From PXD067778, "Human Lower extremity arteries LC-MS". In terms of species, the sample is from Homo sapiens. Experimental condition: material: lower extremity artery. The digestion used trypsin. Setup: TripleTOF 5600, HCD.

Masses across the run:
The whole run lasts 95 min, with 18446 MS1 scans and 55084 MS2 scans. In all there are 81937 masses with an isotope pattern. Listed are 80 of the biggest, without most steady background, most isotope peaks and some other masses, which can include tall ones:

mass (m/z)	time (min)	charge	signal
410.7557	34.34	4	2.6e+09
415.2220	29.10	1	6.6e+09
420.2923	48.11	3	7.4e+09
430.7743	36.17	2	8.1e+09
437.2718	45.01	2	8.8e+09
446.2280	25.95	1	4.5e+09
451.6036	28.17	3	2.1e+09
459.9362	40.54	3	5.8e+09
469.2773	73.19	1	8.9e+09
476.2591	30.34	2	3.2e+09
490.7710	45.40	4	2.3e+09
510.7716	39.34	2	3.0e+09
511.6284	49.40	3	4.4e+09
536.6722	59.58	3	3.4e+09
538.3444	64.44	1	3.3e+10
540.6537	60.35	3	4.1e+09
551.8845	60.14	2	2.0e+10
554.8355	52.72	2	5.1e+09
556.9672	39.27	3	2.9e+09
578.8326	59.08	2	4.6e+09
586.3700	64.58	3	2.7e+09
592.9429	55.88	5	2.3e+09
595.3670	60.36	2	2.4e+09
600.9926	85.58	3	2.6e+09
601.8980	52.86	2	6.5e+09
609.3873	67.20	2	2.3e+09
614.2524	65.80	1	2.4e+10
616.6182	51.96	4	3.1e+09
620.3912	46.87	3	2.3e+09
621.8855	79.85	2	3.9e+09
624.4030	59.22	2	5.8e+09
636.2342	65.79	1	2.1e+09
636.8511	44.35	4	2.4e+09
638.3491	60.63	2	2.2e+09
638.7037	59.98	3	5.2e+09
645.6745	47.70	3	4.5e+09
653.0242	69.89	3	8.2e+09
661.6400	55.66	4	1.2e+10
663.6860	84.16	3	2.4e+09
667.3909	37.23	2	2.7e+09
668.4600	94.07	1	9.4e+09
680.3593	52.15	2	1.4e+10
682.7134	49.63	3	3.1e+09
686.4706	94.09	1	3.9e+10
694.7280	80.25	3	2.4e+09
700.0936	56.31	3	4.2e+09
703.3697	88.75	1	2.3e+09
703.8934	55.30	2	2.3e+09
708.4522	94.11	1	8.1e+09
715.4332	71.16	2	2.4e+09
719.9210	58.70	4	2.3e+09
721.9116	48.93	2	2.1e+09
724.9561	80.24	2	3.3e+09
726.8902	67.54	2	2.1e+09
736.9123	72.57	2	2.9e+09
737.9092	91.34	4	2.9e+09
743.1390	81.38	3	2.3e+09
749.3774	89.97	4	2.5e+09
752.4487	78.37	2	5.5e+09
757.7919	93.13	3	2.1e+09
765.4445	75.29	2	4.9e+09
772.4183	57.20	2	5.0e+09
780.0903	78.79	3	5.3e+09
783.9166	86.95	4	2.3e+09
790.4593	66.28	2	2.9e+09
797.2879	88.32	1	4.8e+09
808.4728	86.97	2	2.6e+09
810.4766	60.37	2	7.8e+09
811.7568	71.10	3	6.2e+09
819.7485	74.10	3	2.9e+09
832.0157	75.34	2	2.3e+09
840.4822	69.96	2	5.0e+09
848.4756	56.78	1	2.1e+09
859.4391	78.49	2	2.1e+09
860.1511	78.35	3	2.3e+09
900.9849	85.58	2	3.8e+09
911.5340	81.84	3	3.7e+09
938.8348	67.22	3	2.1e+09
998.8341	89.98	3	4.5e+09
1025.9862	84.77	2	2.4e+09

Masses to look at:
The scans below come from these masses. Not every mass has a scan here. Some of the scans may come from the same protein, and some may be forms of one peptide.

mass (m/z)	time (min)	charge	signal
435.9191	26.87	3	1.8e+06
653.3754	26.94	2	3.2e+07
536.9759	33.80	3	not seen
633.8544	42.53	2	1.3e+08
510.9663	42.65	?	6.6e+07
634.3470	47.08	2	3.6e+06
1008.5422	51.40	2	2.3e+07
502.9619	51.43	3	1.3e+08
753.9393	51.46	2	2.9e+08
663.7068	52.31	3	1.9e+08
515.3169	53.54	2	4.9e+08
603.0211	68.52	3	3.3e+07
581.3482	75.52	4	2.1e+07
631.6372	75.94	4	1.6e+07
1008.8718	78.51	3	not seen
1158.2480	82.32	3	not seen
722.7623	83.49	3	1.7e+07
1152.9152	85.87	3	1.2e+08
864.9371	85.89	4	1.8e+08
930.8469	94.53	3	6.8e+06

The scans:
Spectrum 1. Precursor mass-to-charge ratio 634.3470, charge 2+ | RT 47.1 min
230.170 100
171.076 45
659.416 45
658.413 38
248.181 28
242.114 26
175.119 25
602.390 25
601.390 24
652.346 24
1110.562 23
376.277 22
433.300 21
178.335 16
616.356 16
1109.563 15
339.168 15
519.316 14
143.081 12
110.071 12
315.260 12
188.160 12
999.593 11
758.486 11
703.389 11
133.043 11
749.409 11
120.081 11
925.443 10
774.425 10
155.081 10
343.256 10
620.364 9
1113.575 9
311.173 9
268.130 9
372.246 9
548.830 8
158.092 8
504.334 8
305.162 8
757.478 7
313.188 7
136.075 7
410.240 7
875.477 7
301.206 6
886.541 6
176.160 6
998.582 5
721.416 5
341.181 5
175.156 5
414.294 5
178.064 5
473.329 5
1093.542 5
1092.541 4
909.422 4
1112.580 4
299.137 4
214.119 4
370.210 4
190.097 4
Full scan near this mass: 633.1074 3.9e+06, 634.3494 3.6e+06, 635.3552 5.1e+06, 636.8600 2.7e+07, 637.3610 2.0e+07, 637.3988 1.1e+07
Peptide matches:
1. (+229.16)-IASN(+0.98)SATAFR (0.98)
Protein: Collagen alpha-3(VI) chain (COL6A3, P12111)
Fragment matches: imm F = 120.081; y1-NH3 = 158.092; y1 = 175.119; cleaved tag = 230.170; y2-NH3 = 305.162; a1 = 315.260; b1 = 343.256; b2 = 414.294; a3 = 473.329; b4 = 616.356; y6 = 652.346; b5 = 703.389; b6 = 774.425; b7 = 875.477; y9 = 925.443

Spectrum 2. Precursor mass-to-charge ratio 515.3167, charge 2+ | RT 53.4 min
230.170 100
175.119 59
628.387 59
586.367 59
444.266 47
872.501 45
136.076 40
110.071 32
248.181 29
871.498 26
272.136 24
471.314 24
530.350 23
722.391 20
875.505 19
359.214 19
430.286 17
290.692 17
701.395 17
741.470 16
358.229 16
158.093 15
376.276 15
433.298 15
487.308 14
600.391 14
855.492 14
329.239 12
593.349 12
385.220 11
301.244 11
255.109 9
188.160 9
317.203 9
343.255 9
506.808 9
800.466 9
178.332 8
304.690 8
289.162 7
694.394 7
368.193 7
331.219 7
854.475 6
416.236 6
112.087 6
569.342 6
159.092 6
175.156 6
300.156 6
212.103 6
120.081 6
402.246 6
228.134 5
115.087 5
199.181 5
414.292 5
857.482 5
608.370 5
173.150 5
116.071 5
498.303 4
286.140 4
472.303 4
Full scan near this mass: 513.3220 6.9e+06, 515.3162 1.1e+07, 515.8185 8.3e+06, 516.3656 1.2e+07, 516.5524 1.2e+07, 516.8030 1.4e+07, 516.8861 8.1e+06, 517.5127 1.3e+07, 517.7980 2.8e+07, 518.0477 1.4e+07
Peptide matches:
1. (+229.16)-VDAILNR (0.95)
Protein: Collagen alpha-3(VI) chain (COL6A3, P12111)
Fragment matches: imm R-NH3 = 112.087; y1-NH3 = 158.093; y1 = 175.119; cleaved tag = 230.170; y2-NH3 = 272.136; y2 = 289.162; int(DAI) = 300.156; a1 = 301.244; b1 = 329.239; y3-NH3 = 385.220; y3 = 402.246; b2 = 444.266; a3 = 487.308; y4-NH3 = 498.303; parent-NH3(2+) = 506.808; y5-NH3 = 569.342; y5 = 586.367; a4 = 600.391; b4 = 628.387; y6 = 701.395; b5 = 741.470

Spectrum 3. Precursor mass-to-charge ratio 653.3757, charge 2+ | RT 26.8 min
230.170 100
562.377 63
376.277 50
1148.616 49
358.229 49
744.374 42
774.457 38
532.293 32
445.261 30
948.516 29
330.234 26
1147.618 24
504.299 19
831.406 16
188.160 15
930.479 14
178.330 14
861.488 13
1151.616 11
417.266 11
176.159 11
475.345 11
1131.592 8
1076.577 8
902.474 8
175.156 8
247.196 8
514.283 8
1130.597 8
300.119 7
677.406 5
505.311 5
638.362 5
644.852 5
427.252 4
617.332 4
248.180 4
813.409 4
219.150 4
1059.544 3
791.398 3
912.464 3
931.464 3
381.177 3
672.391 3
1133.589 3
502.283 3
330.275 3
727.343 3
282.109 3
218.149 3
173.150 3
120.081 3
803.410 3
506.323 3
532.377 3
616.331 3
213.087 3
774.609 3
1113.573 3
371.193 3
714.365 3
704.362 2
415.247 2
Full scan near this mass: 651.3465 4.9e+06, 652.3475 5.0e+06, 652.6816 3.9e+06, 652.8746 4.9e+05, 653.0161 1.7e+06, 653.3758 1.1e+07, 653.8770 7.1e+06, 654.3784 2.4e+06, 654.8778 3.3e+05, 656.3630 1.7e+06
Peptide matches:
1. (+229.16)-QSSPDSVK(+229.16) (0.99)
Protein: Collagen alpha-3(VI) chain (COL6A3, P12111)
Fragment matches: int(PD) = 213.087; cleaved tag = 230.170; int(SPD-H2O) = 282.109; int(SPD) = 300.119; a1 = 330.234; b1 = 358.229; y1 = 376.277; a2 = 417.266; b2-H2O = 427.252; b2 = 445.261; y2 = 475.345; a3 = 504.299; b3-H2O = 514.283; b3 = 532.293; y3 = 562.377; y4 = 677.406; b5-NH3 = 727.343; b5 = 744.374; y5 = 774.457; a6 = 803.410; b6 = 831.406; y6 = 861.488; a7 = 902.474; b7-H2O = 912.464; b7 = 930.479; y7 = 948.516

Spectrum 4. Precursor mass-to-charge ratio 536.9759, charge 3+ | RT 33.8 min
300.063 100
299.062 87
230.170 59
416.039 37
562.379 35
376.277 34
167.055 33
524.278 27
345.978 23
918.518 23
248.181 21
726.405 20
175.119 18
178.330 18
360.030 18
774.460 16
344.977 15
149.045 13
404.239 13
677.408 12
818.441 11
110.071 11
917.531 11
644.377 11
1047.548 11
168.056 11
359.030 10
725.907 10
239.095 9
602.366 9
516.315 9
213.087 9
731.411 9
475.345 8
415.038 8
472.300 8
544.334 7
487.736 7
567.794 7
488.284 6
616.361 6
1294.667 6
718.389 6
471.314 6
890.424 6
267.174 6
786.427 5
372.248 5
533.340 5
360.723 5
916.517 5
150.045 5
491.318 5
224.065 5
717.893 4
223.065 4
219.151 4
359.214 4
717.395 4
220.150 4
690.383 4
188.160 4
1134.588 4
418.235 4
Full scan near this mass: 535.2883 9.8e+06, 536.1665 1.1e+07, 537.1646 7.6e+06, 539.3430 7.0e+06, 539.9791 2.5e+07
Compared with scan 3, this peptide measures about 303.17 Da heavier. Recurring here: scan 3's y1, y2, y3, y4 and y5. Moved by the same mass: that scan's b5 to 1047.548 (b7 here), b6 to 1134.588 (b8 here).
Peptide matches:
1. (+229.16)-FRQSSPDSVK(+229.16) (0.99)
Protein: Collagen alpha-3(VI) chain (COL6A3, P12111)
Fragment matches: cleaved tag = 230.170; b2(2+) = 267.174; y1 = 376.277; b5(2+) = 418.235; y2 = 475.345; b2-NH3 = 516.315; b7(2+) = 524.278; b2 = 533.340; y3 = 562.379; b8(2+) = 567.794; b3-NH3 = 644.377; y4 = 677.408; b4-NH3 = 731.411; y5 = 774.460; b5-NH3 = 818.441; b7 = 1047.548; b8 = 1134.588

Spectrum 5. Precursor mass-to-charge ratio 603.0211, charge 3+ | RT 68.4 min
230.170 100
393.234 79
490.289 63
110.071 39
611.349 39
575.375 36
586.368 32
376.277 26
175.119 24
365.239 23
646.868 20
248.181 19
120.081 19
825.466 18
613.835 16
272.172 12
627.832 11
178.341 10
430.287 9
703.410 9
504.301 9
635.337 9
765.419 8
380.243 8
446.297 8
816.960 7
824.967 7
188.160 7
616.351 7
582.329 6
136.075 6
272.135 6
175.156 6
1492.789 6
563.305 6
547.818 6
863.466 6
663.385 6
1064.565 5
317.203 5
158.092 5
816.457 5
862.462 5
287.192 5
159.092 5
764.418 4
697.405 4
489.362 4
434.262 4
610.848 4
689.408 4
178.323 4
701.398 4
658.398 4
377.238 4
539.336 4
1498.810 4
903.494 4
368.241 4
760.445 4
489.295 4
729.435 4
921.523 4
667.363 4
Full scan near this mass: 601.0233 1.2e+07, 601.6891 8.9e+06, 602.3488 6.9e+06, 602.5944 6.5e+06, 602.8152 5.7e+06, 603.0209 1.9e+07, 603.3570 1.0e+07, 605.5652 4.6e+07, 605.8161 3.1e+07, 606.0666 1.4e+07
Compared with scan 2, the neutral mass is about 777.42 Da heavier. Shared peaks include that scan's y1, y5 and y6.
Peptide matches:
1. (+229.16)-GFESK(+229.16)VDAILNR (0.99)
Protein: Collagen alpha-3(VI) chain (COL6A3, P12111)
Fragment matches: imm F = 120.081; y1-NH3 = 158.092; y1 = 175.119; cleaved tag = 230.170; y2-NH3 = 272.135; b1 = 287.192; b2 = 434.262; b5(2+) = 504.301; b3 = 563.305; y5 = 586.368; b7(2+) = 611.349; b8(2+) = 646.868; y6 = 701.398; b9(2+) = 703.410

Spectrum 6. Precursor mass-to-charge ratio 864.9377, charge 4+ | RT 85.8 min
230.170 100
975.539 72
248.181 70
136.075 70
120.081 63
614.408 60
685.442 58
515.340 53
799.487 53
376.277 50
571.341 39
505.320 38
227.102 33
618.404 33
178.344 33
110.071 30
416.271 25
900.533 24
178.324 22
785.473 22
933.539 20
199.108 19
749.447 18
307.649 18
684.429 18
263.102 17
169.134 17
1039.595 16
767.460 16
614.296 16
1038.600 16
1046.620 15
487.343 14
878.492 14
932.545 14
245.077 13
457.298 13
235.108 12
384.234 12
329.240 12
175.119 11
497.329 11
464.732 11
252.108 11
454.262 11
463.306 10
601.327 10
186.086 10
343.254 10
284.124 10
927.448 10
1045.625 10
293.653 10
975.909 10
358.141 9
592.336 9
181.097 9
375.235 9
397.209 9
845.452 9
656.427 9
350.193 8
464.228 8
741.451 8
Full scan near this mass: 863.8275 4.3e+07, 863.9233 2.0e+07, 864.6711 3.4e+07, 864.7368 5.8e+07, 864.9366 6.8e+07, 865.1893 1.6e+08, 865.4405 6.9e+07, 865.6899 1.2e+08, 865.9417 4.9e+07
Peptide matches:
1. (+229.16)-VSVVANTPSGPVEAFDFDEYQPEMLEK(+229.16) (0.99)
Protein: Collagen alpha-3(VI) chain (COL6A3, P12111)
Fragment matches: imm F = 120.081; imm Y = 136.075; int(TP-H2O) = 181.097; int(AN) = 186.086; int(TP) = 199.108; int(PE) = 227.102; cleaved tag = 230.170; int(FD-CO) = 235.108; int(DE) = 245.077; int(FD) = 263.102; b1 = 329.240; y1 = 376.277; int(PVEA) = 397.209; b2 = 416.271; a3 = 487.343; b3-H2O = 497.329; y2 = 505.320; b3 = 515.340; b4 = 614.408; y3 = 618.404; b5 = 685.442; y4 = 749.447; b6 = 799.487; y5 = 878.492; b7 = 900.533; y6 = 975.539

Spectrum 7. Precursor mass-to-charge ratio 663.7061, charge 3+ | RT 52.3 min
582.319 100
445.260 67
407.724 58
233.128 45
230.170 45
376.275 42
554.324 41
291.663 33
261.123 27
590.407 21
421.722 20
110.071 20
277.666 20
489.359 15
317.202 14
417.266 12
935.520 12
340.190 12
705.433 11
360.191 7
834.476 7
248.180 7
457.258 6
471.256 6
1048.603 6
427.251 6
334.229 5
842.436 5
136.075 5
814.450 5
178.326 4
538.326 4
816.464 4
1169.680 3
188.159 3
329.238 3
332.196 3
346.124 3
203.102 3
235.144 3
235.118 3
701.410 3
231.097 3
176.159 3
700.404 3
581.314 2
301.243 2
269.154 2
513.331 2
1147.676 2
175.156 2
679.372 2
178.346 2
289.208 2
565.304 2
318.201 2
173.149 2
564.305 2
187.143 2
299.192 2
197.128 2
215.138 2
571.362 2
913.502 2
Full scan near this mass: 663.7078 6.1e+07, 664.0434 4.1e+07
Peptide matches:
1. (+229.16)-SQHPYVLTEDTLK(+229.16) (0.99)
Protein: Collagen alpha-3(VI) chain (COL6A3, P12111)
Fragment matches: imm H = 110.071; imm Y = 136.075; int(LT-CO) = 187.143; int(LT-H2O) = 197.128; int(TE-CO) = 203.102; int(LT) = 215.138; cleaved tag = 230.170; int(TE) = 231.097; int(PY-CO) = 233.128; int(HP) = 235.118; int(PY) = 261.123; a1 = 289.208; b3(2+) = 291.663; b1 = 317.202; b4(2+) = 340.190; int(TED) = 346.124; int(PYV) = 360.191; y1 = 376.275; a2 = 417.266; b5(2+) = 421.722; b2-H2O = 427.251; b2 = 445.260; b6(2+) = 471.256; y2 = 489.359; a3 = 554.324; b3-H2O = 564.305; b3 = 582.319; y3 = 590.407; b4 = 679.372; y4 = 705.433; y5-H2O = 816.464; y5 = 834.476; b5 = 842.436; y6 = 935.520; y7 = 1048.603; y8 = 1147.676

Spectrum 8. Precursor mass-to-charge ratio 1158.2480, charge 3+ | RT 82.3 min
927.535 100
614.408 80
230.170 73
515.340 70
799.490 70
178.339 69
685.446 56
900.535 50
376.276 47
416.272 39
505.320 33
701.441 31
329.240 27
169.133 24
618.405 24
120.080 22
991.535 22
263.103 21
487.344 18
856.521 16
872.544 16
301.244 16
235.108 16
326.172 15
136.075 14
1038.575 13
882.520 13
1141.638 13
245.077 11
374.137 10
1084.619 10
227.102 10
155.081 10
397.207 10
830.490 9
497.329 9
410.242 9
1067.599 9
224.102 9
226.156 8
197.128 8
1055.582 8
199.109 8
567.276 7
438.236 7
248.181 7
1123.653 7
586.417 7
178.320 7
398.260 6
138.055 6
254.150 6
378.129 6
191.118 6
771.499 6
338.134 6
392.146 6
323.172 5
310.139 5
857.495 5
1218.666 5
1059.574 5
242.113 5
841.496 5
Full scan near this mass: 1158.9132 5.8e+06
Relative to scan 6, this peptide measures about 16.00 Da heavier. The peaks in common include scan 6's b3, b4, b5, b6, b7, y1, y2 and y3. Shifted by that mass: that scan's y6 to 991.535.
Peptide matches:
1. (+229.16)-VSVVANTPSGPVEAFDFDEYQPEM(+15.99)LEK(+229.16) (0.99)
Protein: Collagen alpha-3(VI) chain (COL6A3, P12111)
Fragment matches: imm F = 120.080; imm Y = 136.075; int(GP) = 155.081; int(PV-CO) = 169.133; int(PV) = 197.128; int(TP) = 199.109; int(PSG-H2O) = 224.102; int(PE) = 227.102; cleaved tag = 230.170; int(FD-CO) = 235.108; int(PSG) = 242.113; int(DE) = 245.077; int(GPV) = 254.150; int(FD) = 263.103; a1 = 301.244; int(PVE) = 326.172; b1 = 329.240; int(PEM(+15.99)) = 374.137; y1 = 376.276; int(DFD) = 378.129; int(FDE) = 392.146; int(PVEA) = 397.207; b2-H2O = 398.260; b2 = 416.272; int(PSGPV) = 438.236; a3 = 487.344; b3-H2O = 497.329; y2 = 505.320; b3 = 515.340; int(PSGPVE) = 567.276; a4 = 586.417; b4 = 614.408; y3 = 618.405; b5 = 685.446; y4-CH4SO = 701.441; a6 = 771.499; b6 = 799.490; y5-CH4SO = 830.490; a7 = 872.544; b7-H2O = 882.520; b7 = 900.535; y6-CH4SO = 927.535; y6 = 991.535; b9-NH3 = 1067.599; b9 = 1084.619; b10 = 1141.638; y8-CH4SO = 1218.666

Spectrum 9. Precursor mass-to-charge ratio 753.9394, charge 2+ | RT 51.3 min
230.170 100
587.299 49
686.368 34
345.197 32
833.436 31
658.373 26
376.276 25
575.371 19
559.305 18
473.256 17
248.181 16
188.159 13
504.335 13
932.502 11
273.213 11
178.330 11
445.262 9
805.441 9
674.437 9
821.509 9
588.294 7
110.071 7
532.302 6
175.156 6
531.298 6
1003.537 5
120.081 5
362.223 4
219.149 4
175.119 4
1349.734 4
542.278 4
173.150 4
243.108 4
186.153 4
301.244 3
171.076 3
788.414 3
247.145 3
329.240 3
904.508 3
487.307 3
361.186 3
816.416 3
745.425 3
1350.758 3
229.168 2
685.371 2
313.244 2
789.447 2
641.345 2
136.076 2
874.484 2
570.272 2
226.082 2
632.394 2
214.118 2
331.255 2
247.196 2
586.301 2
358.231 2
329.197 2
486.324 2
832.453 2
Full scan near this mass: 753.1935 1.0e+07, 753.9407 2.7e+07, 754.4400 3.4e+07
Peptide matches:
1. (+229.16)-DQNVFVAQK(+229.16) (0.99)
Protein: Collagen alpha-3(VI) chain (COL6A3, P12111)
Fragment matches: imm F = 120.081; int(NV) = 214.118; int(VF-CO) = 219.149; cleaved tag = 230.170; int(QN) = 243.108; int(VF) = 247.145; b1 = 345.197; int(NVF) = 361.186; y1 = 376.276; a2 = 445.262; b2 = 473.256; y2-H2O = 486.324; y2-NH3 = 487.307; y2 = 504.335; a3 = 559.305; b3-NH3 = 570.272; y3 = 575.371; b3 = 587.299; a4 = 658.373; y4 = 674.437; b4 = 686.368; parent-NH3(2+) = 745.425; a5 = 805.441; b5-NH3 = 816.416; y5 = 821.509; b5 = 833.436; a6 = 904.508; b6 = 932.502; b7 = 1003.537

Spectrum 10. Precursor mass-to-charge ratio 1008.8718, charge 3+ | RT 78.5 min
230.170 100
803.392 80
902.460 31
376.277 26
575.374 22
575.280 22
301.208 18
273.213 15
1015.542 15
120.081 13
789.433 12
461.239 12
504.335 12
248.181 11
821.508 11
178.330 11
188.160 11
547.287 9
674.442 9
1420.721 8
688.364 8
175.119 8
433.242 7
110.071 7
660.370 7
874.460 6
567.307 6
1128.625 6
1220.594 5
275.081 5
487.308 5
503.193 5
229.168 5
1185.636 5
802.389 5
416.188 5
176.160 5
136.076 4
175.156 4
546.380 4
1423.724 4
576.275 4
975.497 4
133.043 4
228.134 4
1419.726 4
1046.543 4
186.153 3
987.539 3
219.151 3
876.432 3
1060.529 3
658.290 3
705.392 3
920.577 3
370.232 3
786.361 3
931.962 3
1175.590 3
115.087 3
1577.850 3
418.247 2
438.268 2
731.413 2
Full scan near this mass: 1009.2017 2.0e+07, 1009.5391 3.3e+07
Against scan 9, this peptide measures about 1517.73 Da heavier. The peaks in common include that scan's y1, y2, y3, y4 and y5.
Peptide matches:
1. (+229.16)-AC(+57.02)NLDVILGFDGSRDQNVFVAQK(+229.16) (0.99)
Protein: Collagen alpha-3(VI) chain (COL6A3, P12111)
Fragment matches: imm F = 120.081; imm C(cam) = 133.043; int(NL) = 228.134; cleaved tag = 230.170; a1 = 273.213; int(C(+57.02)N) = 275.081; b1 = 301.208; y1 = 376.277; int(DGSR) = 416.188; a2 = 433.242; b2 = 461.239; y2-NH3 = 487.308; int(C(+57.02)NLD) = 503.193; y2 = 504.335; a3 = 547.287; b3 = 575.280; y3 = 575.374; a4 = 660.370; y4 = 674.442; b4 = 688.364; b5-NH3 = 786.361; y12(2+) = 789.433; b5 = 803.392; y5 = 821.508; b14(2+) = 874.460; b6 = 902.460; y6 = 920.577; b15(2+) = 931.962; b7 = 1015.542; b8 = 1128.625; b9 = 1185.636; y12 = 1577.850

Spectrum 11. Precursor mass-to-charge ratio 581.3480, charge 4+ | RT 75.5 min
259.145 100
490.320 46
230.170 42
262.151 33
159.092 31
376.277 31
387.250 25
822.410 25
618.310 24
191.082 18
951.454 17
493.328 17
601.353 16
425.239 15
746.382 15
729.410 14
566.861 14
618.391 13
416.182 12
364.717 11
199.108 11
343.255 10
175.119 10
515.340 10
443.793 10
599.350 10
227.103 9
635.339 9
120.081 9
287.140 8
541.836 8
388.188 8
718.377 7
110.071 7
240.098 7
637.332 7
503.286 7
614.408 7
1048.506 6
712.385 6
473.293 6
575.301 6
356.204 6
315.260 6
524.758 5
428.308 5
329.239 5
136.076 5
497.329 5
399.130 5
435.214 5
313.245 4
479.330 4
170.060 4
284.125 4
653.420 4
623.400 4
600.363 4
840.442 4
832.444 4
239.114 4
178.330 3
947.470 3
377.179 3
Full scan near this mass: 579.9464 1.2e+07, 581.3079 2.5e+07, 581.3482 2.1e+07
Peptide matches:
1. (+229.16)-K(+229.16)ADIVFLLDGSINFRR (0.90)
Protein: Collagen alpha-3(VI) chain (COL6A3, P12111)
Fragment matches: imm F = 120.081; y1 = 175.119; cleaved tag = 230.170; b3(2+) = 387.250; y7(2+) = 425.239; b4(2+) = 443.793; b5(2+) = 493.328; b6(2+) = 566.861; y4-NH3 = 575.301; b7(2+) = 623.400; y7-NH3 = 832.444; y8-NH3 = 947.470

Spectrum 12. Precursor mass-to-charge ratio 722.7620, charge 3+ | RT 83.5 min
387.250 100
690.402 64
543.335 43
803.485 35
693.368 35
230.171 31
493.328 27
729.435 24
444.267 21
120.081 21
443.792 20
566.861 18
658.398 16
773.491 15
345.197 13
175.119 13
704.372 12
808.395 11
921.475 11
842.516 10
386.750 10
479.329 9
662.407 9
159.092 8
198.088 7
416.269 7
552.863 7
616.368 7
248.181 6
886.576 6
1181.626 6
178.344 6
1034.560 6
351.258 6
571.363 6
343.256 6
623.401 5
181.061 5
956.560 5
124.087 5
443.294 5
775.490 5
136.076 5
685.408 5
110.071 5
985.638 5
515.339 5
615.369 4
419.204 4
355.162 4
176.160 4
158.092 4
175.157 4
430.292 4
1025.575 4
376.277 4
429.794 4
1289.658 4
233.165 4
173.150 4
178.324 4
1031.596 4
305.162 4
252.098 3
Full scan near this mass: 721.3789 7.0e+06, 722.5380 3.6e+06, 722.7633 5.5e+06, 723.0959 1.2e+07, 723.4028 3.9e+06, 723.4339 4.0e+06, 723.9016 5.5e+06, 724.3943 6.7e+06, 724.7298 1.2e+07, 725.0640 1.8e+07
Relative to scan 11, the neutral mass is about 156.10 Da lighter. Recurring here: scan 11's b3(2+), b4(2+), b5(2+), b6(2+), b7(2+) and y1.
Peptide matches:
1. (+229.16)-K(+229.16)ADIVFLLDGSINFR (0.99)
Protein: Collagen alpha-3(VI) chain (COL6A3, P12111)
Fragment matches: imm F = 120.081; y1-NH3 = 158.092; y1 = 175.119; cleaved tag = 230.171; y2-NH3 = 305.162; b3(2+) = 387.250; y3-NH3 = 419.204; b4(2+) = 443.792; b5(2+) = 493.328; b6(2+) = 566.861; b7(2+) = 623.401; y6 = 693.368; b3 = 773.491; y7 = 808.395; b4 = 886.576; y8 = 921.475; b5 = 985.638; y9 = 1034.560; y10 = 1181.626

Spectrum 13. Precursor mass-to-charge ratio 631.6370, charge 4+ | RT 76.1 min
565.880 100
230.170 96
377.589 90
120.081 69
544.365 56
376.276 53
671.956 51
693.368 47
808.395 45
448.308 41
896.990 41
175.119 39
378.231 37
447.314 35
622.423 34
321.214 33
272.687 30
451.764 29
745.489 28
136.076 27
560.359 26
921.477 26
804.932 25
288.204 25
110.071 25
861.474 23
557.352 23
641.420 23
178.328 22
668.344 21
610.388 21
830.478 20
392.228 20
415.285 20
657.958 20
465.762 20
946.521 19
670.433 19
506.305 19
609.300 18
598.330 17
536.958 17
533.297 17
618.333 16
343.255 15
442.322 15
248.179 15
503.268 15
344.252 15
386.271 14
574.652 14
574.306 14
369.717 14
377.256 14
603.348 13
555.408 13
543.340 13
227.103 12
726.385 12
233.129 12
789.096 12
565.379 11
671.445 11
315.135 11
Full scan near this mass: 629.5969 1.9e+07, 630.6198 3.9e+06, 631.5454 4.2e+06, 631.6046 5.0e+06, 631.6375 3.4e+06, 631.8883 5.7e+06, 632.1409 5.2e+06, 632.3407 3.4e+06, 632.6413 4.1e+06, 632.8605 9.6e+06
Against scan 12, this peptide measures about 357.25 Da heavier. The peaks in common include scan 12's y1, y6, y7 and y8. Moved by the same mass, divided by the ion's charge: that scan's b3(2+) to 565.880 (b4(2+) here), b4(2+) to 622.423 (b5(2+) here), b5(2+) to 671.956 (b6(2+) here), b6(2+) to 745.489 (b7(2+) here).
Peptide matches:
1. (+229.16)-K(+229.16)K(+229.16)ADIVFLLDGSINFR (0.99)
Protein: Collagen alpha-3(VI) chain (COL6A3, P12111)
Fragment matches: imm F = 120.081; y1 = 175.119; cleaved tag = 230.170; b4(3+) = 377.589; b5(3+) = 415.285; b6(3+) = 448.308; b4(2+) = 565.880; y5-H2O = 618.333; b5(2+) = 622.423; b6(2+) = 671.956; y6 = 693.368; b7(2+) = 745.489; y7 = 808.395; y8 = 921.477

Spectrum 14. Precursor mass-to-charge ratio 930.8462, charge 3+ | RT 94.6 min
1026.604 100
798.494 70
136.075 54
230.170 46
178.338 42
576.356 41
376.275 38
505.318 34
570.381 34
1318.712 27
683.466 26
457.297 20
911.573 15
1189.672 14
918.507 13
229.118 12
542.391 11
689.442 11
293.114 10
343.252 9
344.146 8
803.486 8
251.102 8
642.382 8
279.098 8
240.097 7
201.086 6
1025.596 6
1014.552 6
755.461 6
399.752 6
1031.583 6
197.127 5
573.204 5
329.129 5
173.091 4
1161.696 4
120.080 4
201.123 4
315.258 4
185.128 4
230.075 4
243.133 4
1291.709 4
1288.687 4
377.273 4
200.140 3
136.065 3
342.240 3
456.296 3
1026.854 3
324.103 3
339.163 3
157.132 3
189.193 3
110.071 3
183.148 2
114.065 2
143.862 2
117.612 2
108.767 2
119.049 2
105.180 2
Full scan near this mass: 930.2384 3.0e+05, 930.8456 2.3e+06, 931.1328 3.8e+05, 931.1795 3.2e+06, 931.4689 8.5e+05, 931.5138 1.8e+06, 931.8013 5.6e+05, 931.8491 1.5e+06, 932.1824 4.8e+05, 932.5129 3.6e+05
Peptide matches:
1. (+229.16)-LNLLDLDYELAEQLDNIAEK(+229.16) (0.99)
Protein: Collagen alpha-3(VI) chain (COL6A3, P12111)
Fragment matches: imm Y = 136.075; int(LA-CO) = 157.132; int(AE-CO) = 173.091; int(LA) = 185.128; int(AE) = 201.086; int(LD-CO) = 201.123; int(LD) = 229.118; int(DN) = 230.075; cleaved tag = 230.170; int(EL) = 243.133; int(DY-CO) = 251.102; int(DY) = 279.098; int(YE) = 293.114; a1 = 315.258; b1 = 343.252; int(DLD) = 344.146; y1 = 376.275; b2 = 457.297; y2 = 505.318; a3 = 542.391; b3 = 570.381; y3 = 576.356; b4 = 683.466; y4 = 689.442; b5 = 798.494; y5 = 803.486; b6 = 911.573; y6 = 918.507; y7-NH3 = 1014.552; b7 = 1026.604; y7 = 1031.583; b8 = 1189.672; y9 = 1288.687; b9 = 1318.712

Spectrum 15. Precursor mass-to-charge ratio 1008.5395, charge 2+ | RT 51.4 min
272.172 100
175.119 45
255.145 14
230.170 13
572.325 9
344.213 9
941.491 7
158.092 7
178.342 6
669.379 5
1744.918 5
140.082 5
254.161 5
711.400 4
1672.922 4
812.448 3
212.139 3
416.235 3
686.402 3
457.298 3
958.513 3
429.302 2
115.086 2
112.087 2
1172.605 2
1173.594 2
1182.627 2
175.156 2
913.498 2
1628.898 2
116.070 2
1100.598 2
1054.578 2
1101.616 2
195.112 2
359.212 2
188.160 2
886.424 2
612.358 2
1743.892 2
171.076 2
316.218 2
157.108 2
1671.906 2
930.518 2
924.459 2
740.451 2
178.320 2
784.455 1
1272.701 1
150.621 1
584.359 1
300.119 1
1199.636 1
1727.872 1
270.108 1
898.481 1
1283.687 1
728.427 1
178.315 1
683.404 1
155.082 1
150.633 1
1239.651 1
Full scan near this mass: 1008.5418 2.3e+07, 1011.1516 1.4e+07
Peptide matches:
1. (+229.16)-NIDRTELQTITNDPR at M+1 (0.95)
Protein: Collagen alpha-3(VI) chain (COL6A3, P12111)
Fragment matches: imm R-NH3 = 112.087; y1-H2O = 157.108; y1-NH3 = 158.092; y1 = 175.119; cleaved tag = 230.170; y2-H2O = 254.161; y2-NH3 = 255.145; y2 = 272.172; a1 = 316.218; b1 = 344.213; a2 = 429.302; b2 = 457.298; b3 = 572.325; b4-NH3 = 711.400; b4 = 728.427; b5-NH3 = 812.448; a6 = 930.518; b6-NH3 = 941.491; b6 = 958.513; b7-NH3 = 1054.578; b8-NH3 = 1182.627; b9-NH3 = 1283.687; b12 = 1628.898; b13 = 1743.892

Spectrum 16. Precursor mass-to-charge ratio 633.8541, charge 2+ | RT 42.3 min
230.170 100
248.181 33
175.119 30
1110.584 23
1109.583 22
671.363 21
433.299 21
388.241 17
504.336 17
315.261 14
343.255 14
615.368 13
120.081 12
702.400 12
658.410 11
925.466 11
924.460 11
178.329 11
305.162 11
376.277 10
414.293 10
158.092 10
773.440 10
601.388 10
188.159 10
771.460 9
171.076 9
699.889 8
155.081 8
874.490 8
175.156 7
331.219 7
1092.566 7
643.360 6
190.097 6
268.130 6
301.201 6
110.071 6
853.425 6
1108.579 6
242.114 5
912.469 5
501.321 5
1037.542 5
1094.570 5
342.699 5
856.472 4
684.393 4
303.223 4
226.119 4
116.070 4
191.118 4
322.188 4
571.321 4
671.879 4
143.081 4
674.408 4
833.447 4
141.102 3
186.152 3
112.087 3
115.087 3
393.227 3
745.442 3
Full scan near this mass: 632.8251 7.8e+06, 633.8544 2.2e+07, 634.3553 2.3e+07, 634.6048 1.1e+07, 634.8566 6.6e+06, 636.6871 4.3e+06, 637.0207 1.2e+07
Against scan 1, this peptide measures about 0.99 Da lighter. Recurring here: scan 1's b1, b2 and y1. Shifted by that mass: scan 1's b4 to 615.368, b5 to 702.400, b6 to 773.440, b7 to 874.490, y9 to 924.460.
Peptide matches:
1. (+229.16)-IASNSATAFR (0.99)
Protein: Collagen alpha-3(VI) chain (COL6A3, P12111)
Fragment matches: imm R-NH3 = 112.087; imm F = 120.081; y1-NH3 = 158.092; y1 = 175.119; cleaved tag = 230.170; y2-NH3 = 305.162; a1 = 315.261; y2 = 322.188; b1 = 343.255; y3 = 393.227; b2 = 414.293; b3 = 501.321; b4 = 615.368; a5 = 674.408; b5-H2O = 684.393; b5 = 702.400; a6 = 745.442; b6 = 773.440; y8 = 853.425; b7-H2O = 856.472; b7 = 874.490; y9 = 924.460; y9 M+1 = 925.466

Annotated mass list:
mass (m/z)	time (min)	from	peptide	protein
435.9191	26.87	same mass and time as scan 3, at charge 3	(+229.16)-QSSPDSVK(+229.16)	COL6A3
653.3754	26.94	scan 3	(+229.16)-QSSPDSVK(+229.16)	COL6A3
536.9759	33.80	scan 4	(+229.16)-FRQSSPDSVK(+229.16)	COL6A3
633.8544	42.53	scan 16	(+229.16)-IASNSATAFR	COL6A3
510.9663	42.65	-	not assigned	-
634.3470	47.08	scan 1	(+229.16)-IASN(+0.98)SATAFR	COL6A3
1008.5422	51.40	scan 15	(+229.16)-NIDRTELQTITNDPR at M+1	COL6A3
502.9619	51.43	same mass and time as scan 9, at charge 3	(+229.16)-DQNVFVAQK(+229.16)	COL6A3
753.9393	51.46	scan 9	(+229.16)-DQNVFVAQK(+229.16)	COL6A3
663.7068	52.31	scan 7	(+229.16)-SQHPYVLTEDTLK(+229.16)	COL6A3
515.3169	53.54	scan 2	(+229.16)-VDAILNR	COL6A3
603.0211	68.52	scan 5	(+229.16)-GFESK(+229.16)VDAILNR	COL6A3
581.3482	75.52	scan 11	(+229.16)-K(+229.16)ADIVFLLDGSINFRR	COL6A3
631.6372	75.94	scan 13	(+229.16)-K(+229.16)K(+229.16)ADIVFLLDGSINFR	COL6A3
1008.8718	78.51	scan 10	(+229.16)-AC(+57.02)NLDVILGFDGSRDQNVFVAQK(+229.16)	COL6A3
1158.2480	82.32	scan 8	(+229.16)-VSVVANTPSGPVEAFDFDEYQPEM(+15.99)LEK(+229.16)	COL6A3
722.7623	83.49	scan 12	(+229.16)-K(+229.16)ADIVFLLDGSINFR	COL6A3
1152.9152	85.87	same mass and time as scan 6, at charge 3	(+229.16)-VSVVANTPSGPVEAFDFDEYQPEMLEK(+229.16)	COL6A3
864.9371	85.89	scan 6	(+229.16)-VSVVANTPSGPVEAFDFDEYQPEMLEK(+229.16)	COL6A3
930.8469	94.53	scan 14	(+229.16)-LNLLDLDYELAEQLDNIAEK(+229.16)	COL6A3

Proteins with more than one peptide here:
- Scans 1, 2, 3, 4, 5, 6, 7, 8, 9, 10, 11, 12, 13, 14, 15 and 16: 14 peptides of Collagen alpha-3(VI) chain (COL6A3, P12111). These scans cover residues 1577-1591, 1636-1652, 1789-1798, 1834-1868, 1887-1913, 1919-1931, 1937-1946 and 2008-2027 of its 3177 residues.